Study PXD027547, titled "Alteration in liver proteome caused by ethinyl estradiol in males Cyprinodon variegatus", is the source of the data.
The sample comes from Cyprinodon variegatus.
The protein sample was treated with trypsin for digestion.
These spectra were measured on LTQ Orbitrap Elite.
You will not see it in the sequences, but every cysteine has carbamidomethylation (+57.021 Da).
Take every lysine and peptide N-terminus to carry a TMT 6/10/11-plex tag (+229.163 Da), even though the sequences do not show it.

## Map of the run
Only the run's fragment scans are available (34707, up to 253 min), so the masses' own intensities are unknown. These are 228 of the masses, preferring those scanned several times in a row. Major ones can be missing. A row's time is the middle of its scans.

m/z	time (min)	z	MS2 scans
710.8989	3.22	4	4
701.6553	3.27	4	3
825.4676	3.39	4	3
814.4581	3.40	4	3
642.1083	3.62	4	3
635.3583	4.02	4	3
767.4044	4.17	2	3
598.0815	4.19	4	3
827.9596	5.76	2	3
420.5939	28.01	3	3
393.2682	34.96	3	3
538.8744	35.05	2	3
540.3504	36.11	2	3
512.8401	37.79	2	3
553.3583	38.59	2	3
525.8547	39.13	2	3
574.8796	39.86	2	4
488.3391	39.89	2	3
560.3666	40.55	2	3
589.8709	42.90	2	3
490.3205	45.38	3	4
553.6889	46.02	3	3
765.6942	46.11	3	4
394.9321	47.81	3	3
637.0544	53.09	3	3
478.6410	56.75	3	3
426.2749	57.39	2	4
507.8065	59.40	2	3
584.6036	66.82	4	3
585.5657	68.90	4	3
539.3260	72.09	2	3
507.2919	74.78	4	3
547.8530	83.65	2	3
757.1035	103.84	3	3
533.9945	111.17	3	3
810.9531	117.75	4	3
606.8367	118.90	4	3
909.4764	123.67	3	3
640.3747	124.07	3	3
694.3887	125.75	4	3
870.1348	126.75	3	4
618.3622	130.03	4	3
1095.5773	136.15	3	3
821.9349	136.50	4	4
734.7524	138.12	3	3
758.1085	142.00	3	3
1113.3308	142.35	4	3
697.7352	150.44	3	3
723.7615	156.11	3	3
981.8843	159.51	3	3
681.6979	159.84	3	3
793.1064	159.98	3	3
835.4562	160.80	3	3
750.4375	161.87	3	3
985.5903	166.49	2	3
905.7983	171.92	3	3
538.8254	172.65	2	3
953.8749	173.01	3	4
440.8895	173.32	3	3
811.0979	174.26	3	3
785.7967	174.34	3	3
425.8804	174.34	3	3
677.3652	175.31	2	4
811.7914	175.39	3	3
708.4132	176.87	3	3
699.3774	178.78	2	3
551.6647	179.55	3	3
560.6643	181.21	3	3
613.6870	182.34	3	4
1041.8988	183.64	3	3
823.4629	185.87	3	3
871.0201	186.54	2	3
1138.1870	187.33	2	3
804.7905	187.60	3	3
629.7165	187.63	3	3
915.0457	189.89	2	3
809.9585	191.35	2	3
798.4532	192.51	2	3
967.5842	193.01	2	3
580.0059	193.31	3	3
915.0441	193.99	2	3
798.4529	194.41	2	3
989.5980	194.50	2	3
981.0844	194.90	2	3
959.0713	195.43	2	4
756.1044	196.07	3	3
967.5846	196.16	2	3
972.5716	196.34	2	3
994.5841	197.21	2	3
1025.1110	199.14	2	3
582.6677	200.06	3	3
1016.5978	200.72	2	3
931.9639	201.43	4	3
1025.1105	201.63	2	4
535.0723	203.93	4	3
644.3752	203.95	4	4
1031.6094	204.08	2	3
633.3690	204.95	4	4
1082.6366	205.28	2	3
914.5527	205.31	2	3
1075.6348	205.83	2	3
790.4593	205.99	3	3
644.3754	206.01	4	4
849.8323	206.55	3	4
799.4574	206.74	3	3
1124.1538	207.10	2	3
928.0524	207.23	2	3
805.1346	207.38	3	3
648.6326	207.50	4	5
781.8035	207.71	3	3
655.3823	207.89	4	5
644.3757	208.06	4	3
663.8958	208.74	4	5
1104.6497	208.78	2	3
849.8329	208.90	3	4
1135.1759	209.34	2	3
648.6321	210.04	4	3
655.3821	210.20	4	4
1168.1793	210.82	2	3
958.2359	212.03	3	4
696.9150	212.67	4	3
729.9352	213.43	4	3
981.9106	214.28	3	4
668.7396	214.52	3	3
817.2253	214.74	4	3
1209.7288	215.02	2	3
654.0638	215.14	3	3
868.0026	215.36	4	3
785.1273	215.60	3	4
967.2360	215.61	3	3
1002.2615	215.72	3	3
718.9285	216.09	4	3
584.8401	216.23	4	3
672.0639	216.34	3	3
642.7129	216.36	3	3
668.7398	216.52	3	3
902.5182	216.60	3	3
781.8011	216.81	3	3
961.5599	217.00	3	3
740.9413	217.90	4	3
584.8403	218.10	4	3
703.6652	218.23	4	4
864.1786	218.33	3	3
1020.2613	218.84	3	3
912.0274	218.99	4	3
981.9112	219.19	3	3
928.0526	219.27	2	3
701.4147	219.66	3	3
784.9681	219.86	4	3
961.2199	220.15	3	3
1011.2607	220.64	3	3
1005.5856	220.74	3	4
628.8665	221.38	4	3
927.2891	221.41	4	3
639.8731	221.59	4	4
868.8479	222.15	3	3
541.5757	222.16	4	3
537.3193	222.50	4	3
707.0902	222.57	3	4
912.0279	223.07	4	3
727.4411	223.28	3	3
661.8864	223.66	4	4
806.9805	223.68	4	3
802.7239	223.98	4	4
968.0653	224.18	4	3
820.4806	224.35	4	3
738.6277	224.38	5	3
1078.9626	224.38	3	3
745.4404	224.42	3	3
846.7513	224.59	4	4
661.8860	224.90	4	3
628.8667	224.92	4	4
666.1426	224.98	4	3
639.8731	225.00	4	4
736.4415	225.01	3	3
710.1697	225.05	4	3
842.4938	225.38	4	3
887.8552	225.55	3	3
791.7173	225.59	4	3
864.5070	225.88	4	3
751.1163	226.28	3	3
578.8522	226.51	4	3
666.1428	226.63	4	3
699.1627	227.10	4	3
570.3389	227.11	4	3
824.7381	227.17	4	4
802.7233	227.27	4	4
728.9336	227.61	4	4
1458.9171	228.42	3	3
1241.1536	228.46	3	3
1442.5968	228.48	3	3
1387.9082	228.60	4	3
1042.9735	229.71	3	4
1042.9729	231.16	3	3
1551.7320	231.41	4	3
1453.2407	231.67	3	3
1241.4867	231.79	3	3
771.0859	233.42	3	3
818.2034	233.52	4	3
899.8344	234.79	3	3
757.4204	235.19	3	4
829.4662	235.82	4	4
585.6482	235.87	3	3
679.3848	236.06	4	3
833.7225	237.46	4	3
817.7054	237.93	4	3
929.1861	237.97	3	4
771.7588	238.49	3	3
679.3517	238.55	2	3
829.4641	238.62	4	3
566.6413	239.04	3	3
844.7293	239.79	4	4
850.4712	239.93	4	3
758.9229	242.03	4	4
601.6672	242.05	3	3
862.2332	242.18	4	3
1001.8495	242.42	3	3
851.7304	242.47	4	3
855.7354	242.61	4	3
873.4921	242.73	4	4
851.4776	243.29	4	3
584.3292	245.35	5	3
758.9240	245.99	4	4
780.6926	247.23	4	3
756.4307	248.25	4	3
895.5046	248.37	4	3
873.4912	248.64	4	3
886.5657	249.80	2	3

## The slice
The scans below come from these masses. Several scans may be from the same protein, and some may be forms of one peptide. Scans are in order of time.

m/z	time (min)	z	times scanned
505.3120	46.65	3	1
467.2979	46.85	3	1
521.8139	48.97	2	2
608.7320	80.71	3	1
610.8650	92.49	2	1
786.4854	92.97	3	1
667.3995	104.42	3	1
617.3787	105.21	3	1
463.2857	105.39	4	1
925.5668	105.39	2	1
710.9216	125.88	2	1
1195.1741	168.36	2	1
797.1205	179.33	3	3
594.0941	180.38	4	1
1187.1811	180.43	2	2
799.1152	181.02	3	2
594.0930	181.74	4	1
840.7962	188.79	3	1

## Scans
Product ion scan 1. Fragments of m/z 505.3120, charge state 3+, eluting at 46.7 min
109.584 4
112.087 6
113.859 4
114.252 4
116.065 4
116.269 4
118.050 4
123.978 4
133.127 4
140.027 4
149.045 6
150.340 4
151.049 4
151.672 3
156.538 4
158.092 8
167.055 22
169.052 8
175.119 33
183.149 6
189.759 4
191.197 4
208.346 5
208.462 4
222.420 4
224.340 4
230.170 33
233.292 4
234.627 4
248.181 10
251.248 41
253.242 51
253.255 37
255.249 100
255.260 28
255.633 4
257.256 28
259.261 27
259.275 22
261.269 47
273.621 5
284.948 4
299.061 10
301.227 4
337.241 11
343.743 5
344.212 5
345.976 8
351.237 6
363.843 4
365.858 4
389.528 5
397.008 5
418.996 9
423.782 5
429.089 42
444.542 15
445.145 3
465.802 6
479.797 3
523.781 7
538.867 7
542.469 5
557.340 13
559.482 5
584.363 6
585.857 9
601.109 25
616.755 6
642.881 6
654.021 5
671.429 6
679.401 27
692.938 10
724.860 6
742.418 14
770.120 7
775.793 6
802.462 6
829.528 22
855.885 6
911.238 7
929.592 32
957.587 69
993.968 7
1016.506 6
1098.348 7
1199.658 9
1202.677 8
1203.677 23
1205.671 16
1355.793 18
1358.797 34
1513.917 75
Putative peptide: NKAGQPLTAR
ID confidence: strong
From: Peroxiredoxin-6 (A0A3Q2E494)
Matched peaks: 112.087 is Imm-R-NH3; 158.092 is y1-NH3; 175.119 is y1; 230.170 is tag ion; 344.212 is b1; 351.237 is b2 2+; 557.340 is y5; 584.363 is b7 2+; 585.857 is y9 2+; 742.418 is y7; 829.528 is b4; 929.592 is a5; 957.587 is b5; 1513.917 is p

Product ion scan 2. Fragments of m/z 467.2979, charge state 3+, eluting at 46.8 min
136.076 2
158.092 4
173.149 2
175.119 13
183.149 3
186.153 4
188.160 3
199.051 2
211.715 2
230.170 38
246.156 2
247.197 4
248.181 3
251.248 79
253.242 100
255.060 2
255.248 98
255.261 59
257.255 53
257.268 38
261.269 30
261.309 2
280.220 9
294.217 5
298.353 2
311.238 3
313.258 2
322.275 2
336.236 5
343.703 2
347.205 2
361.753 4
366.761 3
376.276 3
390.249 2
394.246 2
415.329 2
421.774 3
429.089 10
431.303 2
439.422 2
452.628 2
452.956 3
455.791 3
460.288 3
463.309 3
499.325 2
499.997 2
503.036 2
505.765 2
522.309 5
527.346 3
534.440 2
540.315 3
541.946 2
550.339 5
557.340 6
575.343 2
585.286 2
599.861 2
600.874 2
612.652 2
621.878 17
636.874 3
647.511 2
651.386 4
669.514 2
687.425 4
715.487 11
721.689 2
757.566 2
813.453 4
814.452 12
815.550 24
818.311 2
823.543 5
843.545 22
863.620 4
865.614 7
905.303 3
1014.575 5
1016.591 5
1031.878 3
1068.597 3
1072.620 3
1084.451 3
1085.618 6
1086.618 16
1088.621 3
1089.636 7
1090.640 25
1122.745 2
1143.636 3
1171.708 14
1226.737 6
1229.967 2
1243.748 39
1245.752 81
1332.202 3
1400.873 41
Against scan 1, this peptide measures about 114.04 Da lighter. The peaks in common include that scan's y1 and y5. Shifted by that mass, divided by the ion's charge: scan 1's b2 2+ to 294.217 (b1 2+ here), b4 to 715.487 (b3 here), b5 to 843.545 (b4 here), b7 2+ to 527.346 (b6 2+ here).
Putative peptide: KAGQPLTAR
ID confidence: strong
From: Peroxiredoxin-6 (A0A3Q2E494)
Matched peaks: 158.092 is y1-NH3; 175.119 is y1; 230.170 is tag ion; 246.156 is y2; 294.217 is b1 2+; 347.205 is y3; 460.288 is y4; 527.346 is b6 2+; 540.315 is y5-NH3; 557.340 is y5; 715.487 is b3; 813.453 is y8; 815.550 is a4; 843.545 is b4

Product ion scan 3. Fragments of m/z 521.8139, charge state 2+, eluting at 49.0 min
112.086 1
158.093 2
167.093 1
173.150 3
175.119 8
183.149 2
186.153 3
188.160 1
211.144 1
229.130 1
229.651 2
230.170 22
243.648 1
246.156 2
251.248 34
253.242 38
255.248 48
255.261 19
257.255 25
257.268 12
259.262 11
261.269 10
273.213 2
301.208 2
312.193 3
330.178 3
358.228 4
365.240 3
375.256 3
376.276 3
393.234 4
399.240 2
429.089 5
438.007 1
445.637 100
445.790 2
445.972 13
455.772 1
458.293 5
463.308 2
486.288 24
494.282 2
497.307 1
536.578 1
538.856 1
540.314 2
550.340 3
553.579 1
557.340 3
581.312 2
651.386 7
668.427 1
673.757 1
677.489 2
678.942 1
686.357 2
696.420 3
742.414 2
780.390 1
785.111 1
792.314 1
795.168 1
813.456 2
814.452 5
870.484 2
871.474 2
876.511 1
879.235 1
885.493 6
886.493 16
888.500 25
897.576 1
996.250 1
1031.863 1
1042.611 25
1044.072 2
Compared with scan 2, the neutral mass is about 357.26 Da lighter. The peaks in common include that scan's y1, y2 and y5. Moved by the same mass: that scan's b3 to 358.228 (b2 here), b4 to 486.288 (b3 here).
Putative peptide: AGQPLTAR
ID confidence: strong
From: Peroxiredoxin-6 (A0A3Q2E494)
Matched peaks: 112.086 is Imm-R-NH3; 158.093 is y1-NH3; 175.119 is y1; 229.130 is y2-NH3; 230.170 is tag ion; 246.156 is y2; 273.213 is a1; 301.208 is b1; 330.178 is y3-NH3; 358.228 is b2; 458.293 is a3; 486.288 is b3; 540.314 is y5-NH3; 557.340 is y5; 668.427 is a5; 696.420 is b5; 742.414 is y7

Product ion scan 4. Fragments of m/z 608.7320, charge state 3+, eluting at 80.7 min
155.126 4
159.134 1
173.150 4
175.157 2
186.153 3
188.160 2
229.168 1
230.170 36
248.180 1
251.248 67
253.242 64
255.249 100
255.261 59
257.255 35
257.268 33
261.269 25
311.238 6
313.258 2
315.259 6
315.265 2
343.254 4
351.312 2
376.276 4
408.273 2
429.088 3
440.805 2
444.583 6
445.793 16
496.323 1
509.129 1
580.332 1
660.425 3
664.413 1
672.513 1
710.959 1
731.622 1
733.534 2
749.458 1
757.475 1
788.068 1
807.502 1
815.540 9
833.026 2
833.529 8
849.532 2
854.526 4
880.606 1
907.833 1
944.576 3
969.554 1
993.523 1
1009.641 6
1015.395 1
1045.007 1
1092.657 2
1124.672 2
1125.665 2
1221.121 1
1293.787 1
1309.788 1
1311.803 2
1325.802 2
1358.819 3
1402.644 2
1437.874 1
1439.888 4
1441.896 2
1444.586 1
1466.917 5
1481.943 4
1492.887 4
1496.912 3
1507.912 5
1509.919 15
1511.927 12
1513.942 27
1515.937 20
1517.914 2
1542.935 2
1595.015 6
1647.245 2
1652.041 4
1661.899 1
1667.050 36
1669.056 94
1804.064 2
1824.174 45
Putative peptide: LKDEFKK
ID confidence: strong
From: Peroxiredoxin-6 (A0A3Q2E494)
Matched peaks: 230.170 is tag ion; 315.259 is a1; 343.254 is b1; 376.276 is y1; 408.273 is b3 2+; 440.805 is y3 2+; 496.323 is y4-H2O 2+; 672.513 is a2; 733.534 is y2; 815.540 is b3; 880.606 is y3; 944.576 is b4; 1009.641 is y4; 1124.672 is y5; 1125.665 is y5 iso1; 1481.943 is y6; 1824.174 is p

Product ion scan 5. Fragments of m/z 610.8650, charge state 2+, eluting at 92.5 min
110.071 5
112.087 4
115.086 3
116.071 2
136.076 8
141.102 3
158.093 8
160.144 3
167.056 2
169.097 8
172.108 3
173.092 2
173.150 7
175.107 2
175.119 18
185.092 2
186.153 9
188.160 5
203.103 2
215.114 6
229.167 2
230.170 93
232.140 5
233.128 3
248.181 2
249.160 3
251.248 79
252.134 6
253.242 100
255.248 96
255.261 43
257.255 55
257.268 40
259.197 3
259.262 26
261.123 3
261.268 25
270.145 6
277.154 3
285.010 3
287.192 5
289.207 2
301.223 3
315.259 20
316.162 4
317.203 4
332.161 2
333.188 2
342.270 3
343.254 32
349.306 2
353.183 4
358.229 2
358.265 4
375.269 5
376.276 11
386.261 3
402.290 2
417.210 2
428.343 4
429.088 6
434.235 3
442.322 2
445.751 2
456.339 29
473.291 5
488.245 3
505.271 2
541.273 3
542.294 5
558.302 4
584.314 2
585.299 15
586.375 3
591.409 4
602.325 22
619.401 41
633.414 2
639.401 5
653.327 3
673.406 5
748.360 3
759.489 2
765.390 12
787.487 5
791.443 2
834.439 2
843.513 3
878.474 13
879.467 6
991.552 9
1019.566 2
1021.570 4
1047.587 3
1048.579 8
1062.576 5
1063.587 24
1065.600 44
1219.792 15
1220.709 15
Putative peptide: ILYPATTGR
ID confidence: strong
From: Peroxiredoxin-6 (A0A3Q2E494)
Matched peaks: 112.087 is Imm-R-NH3; 136.076 is Imm-Y; 158.093 is y1-NH3; 175.119 is y1; 215.114 is y2-NH3; 230.170 is tag ion; 232.140 is y2; 252.134 is int(PAT-H2O); 270.145 is int(PAT); 315.259 is a1; 316.162 is y3-NH3; 332.161 is int(YPA); 333.188 is y3; 343.254 is b1; 417.210 is y4-NH3; 428.343 is a2; 434.235 is y4; 456.339 is b2; 488.245 is y5-NH3; 505.271 is y5; 584.314 is y6-H2O; 585.299 is y6-NH3; 591.409 is a3; 602.325 is y6; 619.401 is b3; 748.360 is y7-NH3; 765.390 is y7; 787.487 is b5; 878.474 is y8

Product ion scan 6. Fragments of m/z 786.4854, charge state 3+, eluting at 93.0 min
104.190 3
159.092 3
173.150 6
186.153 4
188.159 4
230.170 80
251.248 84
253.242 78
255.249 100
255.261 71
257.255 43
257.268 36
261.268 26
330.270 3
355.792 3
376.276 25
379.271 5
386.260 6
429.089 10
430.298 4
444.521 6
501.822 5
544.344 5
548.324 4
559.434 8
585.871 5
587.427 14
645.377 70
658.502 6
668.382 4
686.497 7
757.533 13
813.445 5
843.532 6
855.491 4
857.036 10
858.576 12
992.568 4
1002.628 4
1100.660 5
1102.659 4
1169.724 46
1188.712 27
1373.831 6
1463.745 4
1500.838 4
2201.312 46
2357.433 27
Putative peptide: KVATPVDWKPGDK
ID confidence: very strong
From: Peroxiredoxin-6 (A0A3Q2E494)
Matched peaks: 159.092 is Imm-W; 230.170 is tag ion; 376.276 is y1; 379.271 is b3 2+; 501.822 is y5 2+; 548.324 is y3; 559.434 is a1; 587.427 is b1; 645.377 is y4; 658.502 is a2; 686.497 is b2; 757.533 is b3; 855.491 is int(PVDWK); 857.036 is b9 2+; 858.576 is b4; 1002.628 is y5; 1169.724 is b7; 1188.712 is y6; 2357.433 is p

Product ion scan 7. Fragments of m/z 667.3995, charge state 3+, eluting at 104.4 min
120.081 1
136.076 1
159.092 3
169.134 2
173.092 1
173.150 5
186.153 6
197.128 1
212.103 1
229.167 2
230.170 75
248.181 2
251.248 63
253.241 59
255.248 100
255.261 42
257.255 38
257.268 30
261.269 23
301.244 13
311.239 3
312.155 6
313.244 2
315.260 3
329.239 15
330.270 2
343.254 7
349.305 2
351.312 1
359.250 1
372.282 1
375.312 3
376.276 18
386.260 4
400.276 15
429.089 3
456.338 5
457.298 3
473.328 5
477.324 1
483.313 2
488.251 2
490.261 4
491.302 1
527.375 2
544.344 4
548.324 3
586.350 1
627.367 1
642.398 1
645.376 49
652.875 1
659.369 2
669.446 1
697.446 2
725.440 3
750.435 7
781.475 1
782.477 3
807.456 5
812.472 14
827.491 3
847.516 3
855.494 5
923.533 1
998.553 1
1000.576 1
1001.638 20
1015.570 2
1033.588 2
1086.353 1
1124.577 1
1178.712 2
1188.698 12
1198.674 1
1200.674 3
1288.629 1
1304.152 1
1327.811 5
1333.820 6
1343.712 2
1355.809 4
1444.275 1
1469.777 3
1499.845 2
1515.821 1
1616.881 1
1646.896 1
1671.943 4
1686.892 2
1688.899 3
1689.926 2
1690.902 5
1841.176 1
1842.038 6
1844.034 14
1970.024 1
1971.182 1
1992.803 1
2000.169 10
Compared with scan 6, this peptide measures about 357.26 Da lighter. Shared peaks include that scan's y1, y3 and y4. Shifted by that mass: that scan's b2 to 329.239 (b1 here), b3 to 400.276 (b2 here), b7 to 812.472 (b6 here).
Putative peptide: VATPVDWKPGDK
ID confidence: very strong
From: Peroxiredoxin-6 (A0A3Q2E494)
Matched peaks: 159.092 is Imm-W; 230.170 is tag ion; 301.244 is a1; 312.155 is int(PVD); 329.239 is b1; 359.250 is y1-NH3; 372.282 is a2; 376.276 is y1; 400.276 is b2; 473.328 is a3; 483.313 is b3-H2O; 491.302 is y2; 548.324 is y3; 586.350 is y6-NH3 2+; 627.367 is y4-H2O; 645.376 is y4; 659.369 is int(DWK); 669.446 is a5; 697.446 is b5; 750.435 is y9 2+; 812.472 is b6; 855.494 is int(PVDWK); 998.553 is b7; 1327.811 is a8; 1355.809 is b8; 1671.943 is y11; 2000.169 is p

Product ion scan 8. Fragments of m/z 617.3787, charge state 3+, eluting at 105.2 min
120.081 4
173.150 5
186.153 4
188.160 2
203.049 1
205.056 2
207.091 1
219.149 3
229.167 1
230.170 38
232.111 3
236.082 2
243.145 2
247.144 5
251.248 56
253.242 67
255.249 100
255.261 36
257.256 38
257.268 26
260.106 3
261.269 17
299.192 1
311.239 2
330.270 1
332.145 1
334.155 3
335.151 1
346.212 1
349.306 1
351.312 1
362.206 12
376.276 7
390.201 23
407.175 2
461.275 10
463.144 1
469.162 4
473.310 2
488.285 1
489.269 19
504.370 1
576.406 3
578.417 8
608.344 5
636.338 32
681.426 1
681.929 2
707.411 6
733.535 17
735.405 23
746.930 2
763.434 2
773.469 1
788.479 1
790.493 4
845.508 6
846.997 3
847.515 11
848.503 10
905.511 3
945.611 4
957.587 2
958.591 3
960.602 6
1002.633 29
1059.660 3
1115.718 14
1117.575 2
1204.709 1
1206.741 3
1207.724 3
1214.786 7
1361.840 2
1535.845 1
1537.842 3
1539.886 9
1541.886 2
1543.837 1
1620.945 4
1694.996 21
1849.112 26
Putative peptide: CVFVIGPDKK
ID confidence: very strong
From: Peroxiredoxin-6 (A0A3Q2E494)
Matched peaks: 120.081 is Imm-F; 230.170 is tag ion; 346.212 is int(VFV); 362.206 is a1; 376.276 is y1; 390.201 is b1; 461.275 is a2; 473.310 is y4 2+; 489.269 is b2; 608.344 is a3; 636.338 is b3; 681.426 is y8 2+; 707.411 is a4; 733.535 is y2; 735.405 is b4; 905.511 is b6; 945.611 is y4; 1002.633 is y5; 1115.718 is y6; 1214.786 is y7; 1361.840 is y8

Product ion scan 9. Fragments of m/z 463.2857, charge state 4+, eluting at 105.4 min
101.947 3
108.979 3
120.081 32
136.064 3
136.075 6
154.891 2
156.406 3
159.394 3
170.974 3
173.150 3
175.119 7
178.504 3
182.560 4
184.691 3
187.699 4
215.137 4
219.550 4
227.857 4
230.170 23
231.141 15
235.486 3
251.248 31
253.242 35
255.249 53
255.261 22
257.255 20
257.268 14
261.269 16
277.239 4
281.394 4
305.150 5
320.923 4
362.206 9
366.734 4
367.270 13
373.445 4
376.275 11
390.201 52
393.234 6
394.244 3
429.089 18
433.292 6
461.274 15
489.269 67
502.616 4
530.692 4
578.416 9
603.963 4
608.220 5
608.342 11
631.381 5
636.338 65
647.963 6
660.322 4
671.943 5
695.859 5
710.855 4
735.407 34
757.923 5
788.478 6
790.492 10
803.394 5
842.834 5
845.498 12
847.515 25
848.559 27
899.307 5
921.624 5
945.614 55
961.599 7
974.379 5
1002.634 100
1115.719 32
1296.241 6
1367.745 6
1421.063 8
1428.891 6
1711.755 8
The same neutral mass as scan 8, in a different charge state and at about the same time. The peaks in common include that scan's b1, b2, b3, b4, y1, y4, y5 and y6.
Putative peptide: CVFVIGPDKK
ID confidence: very strong
From: Peroxiredoxin-6 (A0A3Q2E494)
Matched peaks: 120.081 is Imm-F; 230.170 is tag ion; 362.206 is a1; 367.270 is y2 2+; 376.275 is y1; 390.201 is b1; 461.274 is a2; 489.269 is b2; 608.342 is a3; 636.338 is b3; 735.407 is b4; 848.559 is y3; 945.614 is y4; 1002.634 is y5; 1115.719 is y6

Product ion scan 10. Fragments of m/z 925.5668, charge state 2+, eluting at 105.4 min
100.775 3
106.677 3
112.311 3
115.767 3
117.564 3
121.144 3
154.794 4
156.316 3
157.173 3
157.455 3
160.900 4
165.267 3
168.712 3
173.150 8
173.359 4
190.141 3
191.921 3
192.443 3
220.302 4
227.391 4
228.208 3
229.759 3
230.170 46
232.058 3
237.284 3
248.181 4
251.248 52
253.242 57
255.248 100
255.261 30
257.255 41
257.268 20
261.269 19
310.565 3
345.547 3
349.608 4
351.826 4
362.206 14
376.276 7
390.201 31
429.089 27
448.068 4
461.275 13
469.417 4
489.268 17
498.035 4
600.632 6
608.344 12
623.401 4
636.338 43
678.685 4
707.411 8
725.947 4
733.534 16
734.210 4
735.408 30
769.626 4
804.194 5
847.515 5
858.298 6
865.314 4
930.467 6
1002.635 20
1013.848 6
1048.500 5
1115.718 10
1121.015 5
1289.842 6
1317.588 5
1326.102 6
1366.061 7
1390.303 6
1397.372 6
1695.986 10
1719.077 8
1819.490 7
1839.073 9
The same neutral mass as scan 8, in a different charge state and at about the same time. The peaks in common include scan 8's b1, b2, b3, b4, y1, y2, y5 and y6.
Putative peptide: CVFVIGPDKK
ID confidence: very strong
From: Peroxiredoxin-6 (A0A3Q2E494)
Matched peaks: 230.170 is tag ion; 362.206 is a1; 376.276 is y1; 390.201 is b1; 461.275 is a2; 489.268 is b2; 608.344 is a3; 636.338 is b3; 707.411 is a4; 733.534 is y2; 735.408 is b4; 1002.635 is y5; 1115.718 is y6

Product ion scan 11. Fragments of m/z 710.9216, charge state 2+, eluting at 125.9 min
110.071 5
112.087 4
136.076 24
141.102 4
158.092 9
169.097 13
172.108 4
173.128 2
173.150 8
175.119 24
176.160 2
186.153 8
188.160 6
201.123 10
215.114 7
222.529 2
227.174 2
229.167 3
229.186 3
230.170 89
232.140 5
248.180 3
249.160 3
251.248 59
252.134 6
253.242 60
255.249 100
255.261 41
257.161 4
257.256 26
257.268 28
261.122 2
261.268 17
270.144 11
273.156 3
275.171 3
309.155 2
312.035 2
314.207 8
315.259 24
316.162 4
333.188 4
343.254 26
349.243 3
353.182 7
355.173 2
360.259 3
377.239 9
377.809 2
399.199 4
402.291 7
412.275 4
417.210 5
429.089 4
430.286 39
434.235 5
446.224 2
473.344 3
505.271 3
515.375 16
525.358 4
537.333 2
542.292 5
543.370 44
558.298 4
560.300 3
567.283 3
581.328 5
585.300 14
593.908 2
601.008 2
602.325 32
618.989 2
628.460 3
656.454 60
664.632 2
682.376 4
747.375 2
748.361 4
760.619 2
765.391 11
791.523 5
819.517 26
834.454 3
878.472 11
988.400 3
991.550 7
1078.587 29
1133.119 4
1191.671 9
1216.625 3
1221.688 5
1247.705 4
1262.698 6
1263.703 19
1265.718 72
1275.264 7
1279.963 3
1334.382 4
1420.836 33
Compared with scan 5, the neutral mass is about 200.11 Da heavier. Shared peaks include scan 5's y1, y2, y3, y4, y5, y6, y7 and y8. Shifted by that mass: scan 5's b2 to 656.454 (b4 here), b3 to 819.517 (b5 here).
Putative peptide: LSILYPATTGR
ID confidence: strong
Other possibilities: LSLLYPATTGR (very weak)
From: Peroxiredoxin-6 (A0A3Q2E494)
Matched peaks, assuming the first: 112.087 is Imm-R-NH3; 136.076 is Imm-Y; 158.092 is y1-NH3; 175.119 is y1; 215.114 is y2-NH3; 230.170 is tag ion; 232.140 is y2; 252.134 is int(PAT-H2O); 270.144 is int(PAT); 314.207 is int(SIL); 315.259 is a1; 316.162 is y3-NH3; 333.188 is y3; 343.254 is b1; 402.291 is a2; 412.275 is b2-H2O; 417.210 is y4-NH3; 430.286 is b2; 434.235 is y4; 505.271 is y5; 515.375 is a3; 525.358 is b3-H2O; 543.370 is b3; 585.300 is y6-NH3; 602.325 is y6; 628.460 is a4; 656.454 is b4; 747.375 is y7-H2O; 748.361 is y7-NH3; 765.391 is y7; 791.523 is a5; 819.517 is b5; 878.472 is y8; 991.550 is y9; 1078.587 is y10; 1420.836 is p

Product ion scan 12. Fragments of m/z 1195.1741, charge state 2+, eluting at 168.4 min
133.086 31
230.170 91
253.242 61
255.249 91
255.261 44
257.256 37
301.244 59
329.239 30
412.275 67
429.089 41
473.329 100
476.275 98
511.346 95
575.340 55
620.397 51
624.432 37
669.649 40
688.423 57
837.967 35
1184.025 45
Putative peptide: VM[Oxidation]VIPSLPDSEATALFPK
ID confidence: strong
From: Peroxiredoxin-6 (A0A3Q2E494)
Matched peaks: 230.170 is tag ion; 301.244 is a1; 329.239 is b1; 412.275 is b2-CH4SO; 473.329 is y2; 476.275 is b2; 511.346 is b3-CH4SO; 575.340 is b3; 620.397 is y3; 624.432 is b4-CH4SO; 688.423 is b4

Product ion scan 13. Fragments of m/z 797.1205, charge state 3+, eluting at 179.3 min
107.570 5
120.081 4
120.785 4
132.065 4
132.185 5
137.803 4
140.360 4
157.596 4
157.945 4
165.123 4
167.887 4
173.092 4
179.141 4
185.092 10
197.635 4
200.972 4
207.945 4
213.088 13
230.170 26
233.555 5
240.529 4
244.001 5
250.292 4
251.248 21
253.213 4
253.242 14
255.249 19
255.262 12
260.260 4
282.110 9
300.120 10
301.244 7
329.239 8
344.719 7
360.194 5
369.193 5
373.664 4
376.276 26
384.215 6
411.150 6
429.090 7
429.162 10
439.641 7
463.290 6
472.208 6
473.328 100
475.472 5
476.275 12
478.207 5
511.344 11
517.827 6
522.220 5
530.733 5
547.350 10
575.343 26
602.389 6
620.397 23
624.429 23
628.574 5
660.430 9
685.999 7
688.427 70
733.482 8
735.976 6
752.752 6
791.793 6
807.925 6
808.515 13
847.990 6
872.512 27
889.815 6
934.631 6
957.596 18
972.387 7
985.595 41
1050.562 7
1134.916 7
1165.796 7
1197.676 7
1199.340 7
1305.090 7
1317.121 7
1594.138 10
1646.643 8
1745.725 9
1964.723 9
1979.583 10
The same neutral mass as scan 12, at another charge, but 11 min later. Recurring here: that scan's b1, b2, b3, b4, y2 and y3.
Putative peptide: VM[Oxidation]VIPSLPDSEATALFPK
ID confidence: very strong
From: Peroxiredoxin-6 (A0A3Q2E494)
Matched peaks: 120.081 is Imm-F; 173.092 is int(AT); 185.092 is int(PS); 213.088 is int(PD); 230.170 is tag ion; 282.110 is int(PDS-H2O); 300.120 is int(PDS); 301.244 is a1; 329.239 is b1; 360.194 is int(M[Oxidation]VI); 376.276 is y1; 429.162 is int(PDSE); 473.328 is y2; 476.275 is b2; 511.344 is b3-CH4SO; 547.350 is a3; 575.343 is b3; 602.389 is y3-H2O; 620.397 is y3; 624.429 is b4-CH4SO; 660.430 is a4; 688.427 is b4; 733.482 is y4; 808.515 is b6-CH4SO; 872.512 is b6; 957.596 is a7; 985.595 is b7; 1197.676 is b9

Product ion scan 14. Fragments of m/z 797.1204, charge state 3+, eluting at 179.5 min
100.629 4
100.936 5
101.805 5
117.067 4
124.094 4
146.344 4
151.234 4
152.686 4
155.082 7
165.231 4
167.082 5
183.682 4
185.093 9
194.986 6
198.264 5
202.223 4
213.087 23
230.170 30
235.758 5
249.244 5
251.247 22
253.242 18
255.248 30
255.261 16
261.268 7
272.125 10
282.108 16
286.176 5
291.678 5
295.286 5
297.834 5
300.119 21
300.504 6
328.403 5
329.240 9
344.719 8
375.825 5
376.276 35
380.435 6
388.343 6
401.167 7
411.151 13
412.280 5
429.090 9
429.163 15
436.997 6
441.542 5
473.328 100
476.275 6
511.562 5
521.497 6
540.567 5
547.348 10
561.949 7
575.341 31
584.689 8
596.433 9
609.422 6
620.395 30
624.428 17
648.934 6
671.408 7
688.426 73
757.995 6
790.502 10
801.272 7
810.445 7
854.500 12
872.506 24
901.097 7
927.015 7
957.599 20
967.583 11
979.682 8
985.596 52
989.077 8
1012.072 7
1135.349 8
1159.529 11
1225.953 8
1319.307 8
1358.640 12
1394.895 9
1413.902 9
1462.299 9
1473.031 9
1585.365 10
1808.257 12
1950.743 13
Same precursor as scan 13 and at about the same time. The peaks in common include scan 13's b2, b3, b4, b6, b7, y1, y2 and y3.
Putative peptide: VM[Oxidation]VIPSLPDSEATALFPK
ID confidence: very strong
From: Peroxiredoxin-6 (A0A3Q2E494)
Matched peaks: 230.170 is tag ion; 282.108 is int(PDS-H2O); 286.176 is int(TAL); 300.119 is int(PDS); 329.240 is b1; 376.276 is y1; 429.163 is int(PDSE); 473.328 is y2; 476.275 is b2; 547.348 is a3; 575.341 is b3; 620.395 is y3; 624.428 is b4-CH4SO; 688.426 is b4; 854.500 is b6-H2O; 872.506 is b6; 957.599 is a7; 967.583 is b7-H2O; 985.596 is b7

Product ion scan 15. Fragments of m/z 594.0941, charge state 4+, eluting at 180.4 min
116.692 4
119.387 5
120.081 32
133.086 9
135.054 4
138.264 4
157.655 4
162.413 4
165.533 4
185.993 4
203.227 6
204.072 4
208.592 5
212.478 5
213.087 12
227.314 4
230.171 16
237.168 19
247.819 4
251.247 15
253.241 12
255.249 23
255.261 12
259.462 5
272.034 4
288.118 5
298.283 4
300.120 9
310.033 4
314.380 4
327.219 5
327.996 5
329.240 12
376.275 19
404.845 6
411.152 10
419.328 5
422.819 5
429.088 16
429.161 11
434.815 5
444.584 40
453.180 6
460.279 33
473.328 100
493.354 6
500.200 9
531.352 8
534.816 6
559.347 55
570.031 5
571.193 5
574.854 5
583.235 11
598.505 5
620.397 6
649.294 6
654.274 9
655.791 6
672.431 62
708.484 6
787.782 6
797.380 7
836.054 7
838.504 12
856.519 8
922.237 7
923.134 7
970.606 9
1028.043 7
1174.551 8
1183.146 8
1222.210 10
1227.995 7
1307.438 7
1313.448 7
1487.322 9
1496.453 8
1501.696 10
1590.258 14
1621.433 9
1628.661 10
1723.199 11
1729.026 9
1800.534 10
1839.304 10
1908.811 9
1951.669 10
Against scan 12, the neutral mass is about 15.99 Da lighter. The peaks in common include that scan's b1, y2 and y3. Moved by the same mass: scan 12's b2 to 460.279, b3 to 559.347, b4 to 672.431.
Putative peptide: VMVIPSLPDSEATALFPK
ID confidence: strong
From: Peroxiredoxin-6 (A0A3Q2E494)
Matched peaks: 120.081 is Imm-F; 230.171 is tag ion; 237.168 is y2 2+; 288.118 is int(SEA); 300.120 is int(PDS); 329.240 is b1; 376.275 is y1; 429.161 is int(PDSE); 460.279 is b2; 473.328 is y2; 500.200 is int(PDSEA); 531.352 is a3; 559.347 is b3; 620.397 is y3; 672.431 is b4; 838.504 is b6-H2O; 856.519 is b6

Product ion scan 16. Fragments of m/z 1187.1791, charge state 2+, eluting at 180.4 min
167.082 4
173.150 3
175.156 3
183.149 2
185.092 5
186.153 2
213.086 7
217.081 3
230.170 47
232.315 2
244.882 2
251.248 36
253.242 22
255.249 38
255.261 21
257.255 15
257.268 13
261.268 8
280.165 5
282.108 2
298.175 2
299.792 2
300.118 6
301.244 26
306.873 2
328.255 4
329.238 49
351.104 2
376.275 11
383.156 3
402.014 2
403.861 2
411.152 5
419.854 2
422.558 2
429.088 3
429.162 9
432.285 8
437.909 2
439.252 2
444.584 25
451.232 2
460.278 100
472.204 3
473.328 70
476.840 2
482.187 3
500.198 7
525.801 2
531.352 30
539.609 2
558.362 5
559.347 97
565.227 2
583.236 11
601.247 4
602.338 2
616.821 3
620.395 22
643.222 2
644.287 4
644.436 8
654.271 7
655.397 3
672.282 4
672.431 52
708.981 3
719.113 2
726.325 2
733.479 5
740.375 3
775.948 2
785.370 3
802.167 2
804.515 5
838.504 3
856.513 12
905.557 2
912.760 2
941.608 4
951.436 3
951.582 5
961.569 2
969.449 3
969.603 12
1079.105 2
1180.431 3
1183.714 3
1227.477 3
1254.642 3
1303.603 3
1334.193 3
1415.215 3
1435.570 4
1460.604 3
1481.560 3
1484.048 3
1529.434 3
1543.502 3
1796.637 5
The same neutral mass as scan 15, in a different charge state and at about the same time. The peaks in common include scan 15's b1, b2, b3, b4, b6, y1, y2 and y3.
Putative peptide: VMVIPSLPDSEATALFPK
ID confidence: very strong
From: Peroxiredoxin-6 (A0A3Q2E494)
Matched peaks: 167.082 is int(PS-H2O); 185.092 is int(PS); 213.086 is int(PD); 217.081 is int(SE); 230.170 is tag ion; 280.165 is int(IPS-H2O); 282.108 is int(PDS-H2O); 298.175 is int(IPS); 300.118 is int(PDS); 301.244 is a1; 329.238 is b1; 376.275 is y1; 429.162 is int(PDSE); 432.285 is a2; 460.278 is b2; 473.328 is y2; 500.198 is int(PDSEA); 531.352 is a3; 559.347 is b3; 601.247 is int(PDSEAT); 620.395 is y3; 644.436 is a4; 672.431 is b4; 733.479 is y4; 804.515 is y5; 838.504 is b6-H2O; 856.513 is b6; 905.557 is y6; 941.608 is a7; 951.582 is b7-H2O; 969.603 is b7

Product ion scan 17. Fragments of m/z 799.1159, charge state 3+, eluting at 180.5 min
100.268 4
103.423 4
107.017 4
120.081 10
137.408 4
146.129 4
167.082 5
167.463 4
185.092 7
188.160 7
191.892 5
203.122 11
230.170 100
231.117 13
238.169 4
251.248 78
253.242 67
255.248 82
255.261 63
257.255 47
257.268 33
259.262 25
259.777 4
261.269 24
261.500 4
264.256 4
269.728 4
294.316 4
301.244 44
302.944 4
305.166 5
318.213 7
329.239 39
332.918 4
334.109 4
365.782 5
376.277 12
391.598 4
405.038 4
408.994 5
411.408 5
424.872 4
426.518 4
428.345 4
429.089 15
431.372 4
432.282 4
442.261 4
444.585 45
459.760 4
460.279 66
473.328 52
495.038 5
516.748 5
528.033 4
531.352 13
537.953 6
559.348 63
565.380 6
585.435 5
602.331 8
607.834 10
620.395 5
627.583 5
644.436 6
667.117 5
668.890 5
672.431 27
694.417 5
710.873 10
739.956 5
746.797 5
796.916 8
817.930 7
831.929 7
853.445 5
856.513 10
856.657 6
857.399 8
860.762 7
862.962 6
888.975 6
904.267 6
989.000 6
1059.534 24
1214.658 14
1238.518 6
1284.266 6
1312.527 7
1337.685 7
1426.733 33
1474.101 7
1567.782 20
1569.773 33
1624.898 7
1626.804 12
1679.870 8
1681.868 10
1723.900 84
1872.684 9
Compared with scan 15, the neutral mass is about 21.98 Da heavier. Recurring here: scan 15's b1, b2, b3, b4, b6, y1, y2 and y3.
Putative peptide: VMVIPSLPDSEATALFPK with a sodium ion in place of a proton (+21.982 Da) (unlocalised)
ID confidence: strong
From: Peroxiredoxin-6 (A0A3Q2E494)
Matched peaks: 120.081 is Imm-F; 230.170 is tag ion; 301.244 is a1; 329.239 is b1; 376.277 is y1; 432.282 is a2; 460.279 is b2; 473.328 is y2; 531.352 is a3; 559.348 is b3; 607.834 is y9 2+; 620.395 is y3; 644.436 is a4; 672.431 is b4; 853.445 is y14-H2O 2+; 856.513 is b6; 1214.658 is y9; 1426.733 is y11; 1723.900 is y14

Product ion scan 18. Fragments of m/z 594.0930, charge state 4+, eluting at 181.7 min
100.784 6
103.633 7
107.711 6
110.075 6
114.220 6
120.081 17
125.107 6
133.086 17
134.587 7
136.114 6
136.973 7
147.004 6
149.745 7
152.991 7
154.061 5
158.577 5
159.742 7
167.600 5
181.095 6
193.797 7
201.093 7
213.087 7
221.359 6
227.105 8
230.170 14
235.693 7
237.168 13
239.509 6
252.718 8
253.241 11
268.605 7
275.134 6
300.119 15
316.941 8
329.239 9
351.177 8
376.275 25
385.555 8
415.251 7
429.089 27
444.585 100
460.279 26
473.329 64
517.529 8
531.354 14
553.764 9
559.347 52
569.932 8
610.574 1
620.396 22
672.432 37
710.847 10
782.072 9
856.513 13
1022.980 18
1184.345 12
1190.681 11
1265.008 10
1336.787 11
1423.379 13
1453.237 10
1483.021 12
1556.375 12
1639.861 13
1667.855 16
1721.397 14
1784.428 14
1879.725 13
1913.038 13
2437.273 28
Same neutral mass as scan 16, at another charge. Recurring here: that scan's b1, b2, b3, b4, b6, y1, y2 and y3.
Putative peptide: VMVIPSLPDSEATALFPK
ID confidence: strong
From: Peroxiredoxin-6 (A0A3Q2E494)
Matched peaks: 120.081 is Imm-F; 230.170 is tag ion; 237.168 is y2 2+; 300.119 is int(PDS); 329.239 is b1; 376.275 is y1; 460.279 is b2; 473.329 is y2; 531.354 is a3; 559.347 is b3; 620.396 is y3; 672.432 is b4; 856.513 is b6

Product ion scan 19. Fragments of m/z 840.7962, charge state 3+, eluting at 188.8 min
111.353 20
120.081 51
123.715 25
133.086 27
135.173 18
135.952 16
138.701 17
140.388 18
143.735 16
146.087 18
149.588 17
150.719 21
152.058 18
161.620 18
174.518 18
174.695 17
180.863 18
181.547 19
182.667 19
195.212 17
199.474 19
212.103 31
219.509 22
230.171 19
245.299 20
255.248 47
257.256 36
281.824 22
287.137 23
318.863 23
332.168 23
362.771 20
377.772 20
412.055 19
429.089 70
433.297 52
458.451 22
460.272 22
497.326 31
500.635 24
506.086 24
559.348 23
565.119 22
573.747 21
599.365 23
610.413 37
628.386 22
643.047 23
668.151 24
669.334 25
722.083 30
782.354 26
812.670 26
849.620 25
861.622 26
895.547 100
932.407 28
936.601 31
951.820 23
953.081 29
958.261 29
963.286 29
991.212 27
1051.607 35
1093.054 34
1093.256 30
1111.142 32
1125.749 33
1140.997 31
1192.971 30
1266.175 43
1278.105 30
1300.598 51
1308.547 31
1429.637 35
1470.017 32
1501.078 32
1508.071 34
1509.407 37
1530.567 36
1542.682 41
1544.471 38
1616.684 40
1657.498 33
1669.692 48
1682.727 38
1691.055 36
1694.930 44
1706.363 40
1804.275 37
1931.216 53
Putative peptide: PGILLGDVFPNFEADTTAGK
ID confidence: weak
From: Peroxiredoxin-6 (A0A3Q2E494), if the peptide is right
Matched peaks: 120.081 is Imm-F; 230.171 is tag ion; 433.297 is y2; 497.326 is b3; 610.413 is b4; 895.547 is b7

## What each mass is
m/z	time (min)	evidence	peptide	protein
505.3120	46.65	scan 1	NKAGQPLTAR	Peroxiredoxin-6 (A0A3Q2E494)
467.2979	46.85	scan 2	KAGQPLTAR	Peroxiredoxin-6 (A0A3Q2E494)
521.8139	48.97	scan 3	AGQPLTAR	Peroxiredoxin-6 (A0A3Q2E494)
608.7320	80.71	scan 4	LKDEFKK	Peroxiredoxin-6 (A0A3Q2E494)
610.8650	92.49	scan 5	ILYPATTGR	Peroxiredoxin-6 (A0A3Q2E494)
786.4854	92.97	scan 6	KVATPVDWKPGDK	Peroxiredoxin-6 (A0A3Q2E494)
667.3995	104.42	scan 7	VATPVDWKPGDK	Peroxiredoxin-6 (A0A3Q2E494)
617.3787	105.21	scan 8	CVFVIGPDKK	Peroxiredoxin-6 (A0A3Q2E494)
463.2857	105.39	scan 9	CVFVIGPDKK	Peroxiredoxin-6 (A0A3Q2E494)
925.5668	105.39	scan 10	CVFVIGPDKK	Peroxiredoxin-6 (A0A3Q2E494)
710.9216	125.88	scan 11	LSILYPATTGR	Peroxiredoxin-6 (A0A3Q2E494)
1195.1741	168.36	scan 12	VM[Oxidation]VIPSLPDSEATALFPK	Peroxiredoxin-6 (A0A3Q2E494)
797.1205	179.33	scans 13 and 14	VM[Oxidation]VIPSLPDSEATALFPK	Peroxiredoxin-6 (A0A3Q2E494)
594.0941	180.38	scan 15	VMVIPSLPDSEATALFPK	Peroxiredoxin-6 (A0A3Q2E494)
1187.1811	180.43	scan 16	VMVIPSLPDSEATALFPK	Peroxiredoxin-6 (A0A3Q2E494)
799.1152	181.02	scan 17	VMVIPSLPDSEATALFPK with a sodium ion in place of a proton (+21.982 Da); the site is not settled	Peroxiredoxin-6 (A0A3Q2E494)
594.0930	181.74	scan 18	VMVIPSLPDSEATALFPK	Peroxiredoxin-6 (A0A3Q2E494)
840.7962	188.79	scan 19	PGILLGDVFPNFEADTTAGK (uncertain)	Peroxiredoxin-6 (A0A3Q2E494), if the peptide is right

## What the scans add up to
- Scans 1, 2, 3, 4, 5, 6, 7, 8, 9, 10, 11, 12, 13, 14, 15, 16, 17 and 18: 10 peptides of Peroxiredoxin-6 (A0A3Q2E494). These scans cover residues 56-62, 121-140, 143-153 and 172-202 of its 221 residues. Scan 19 may belong here too.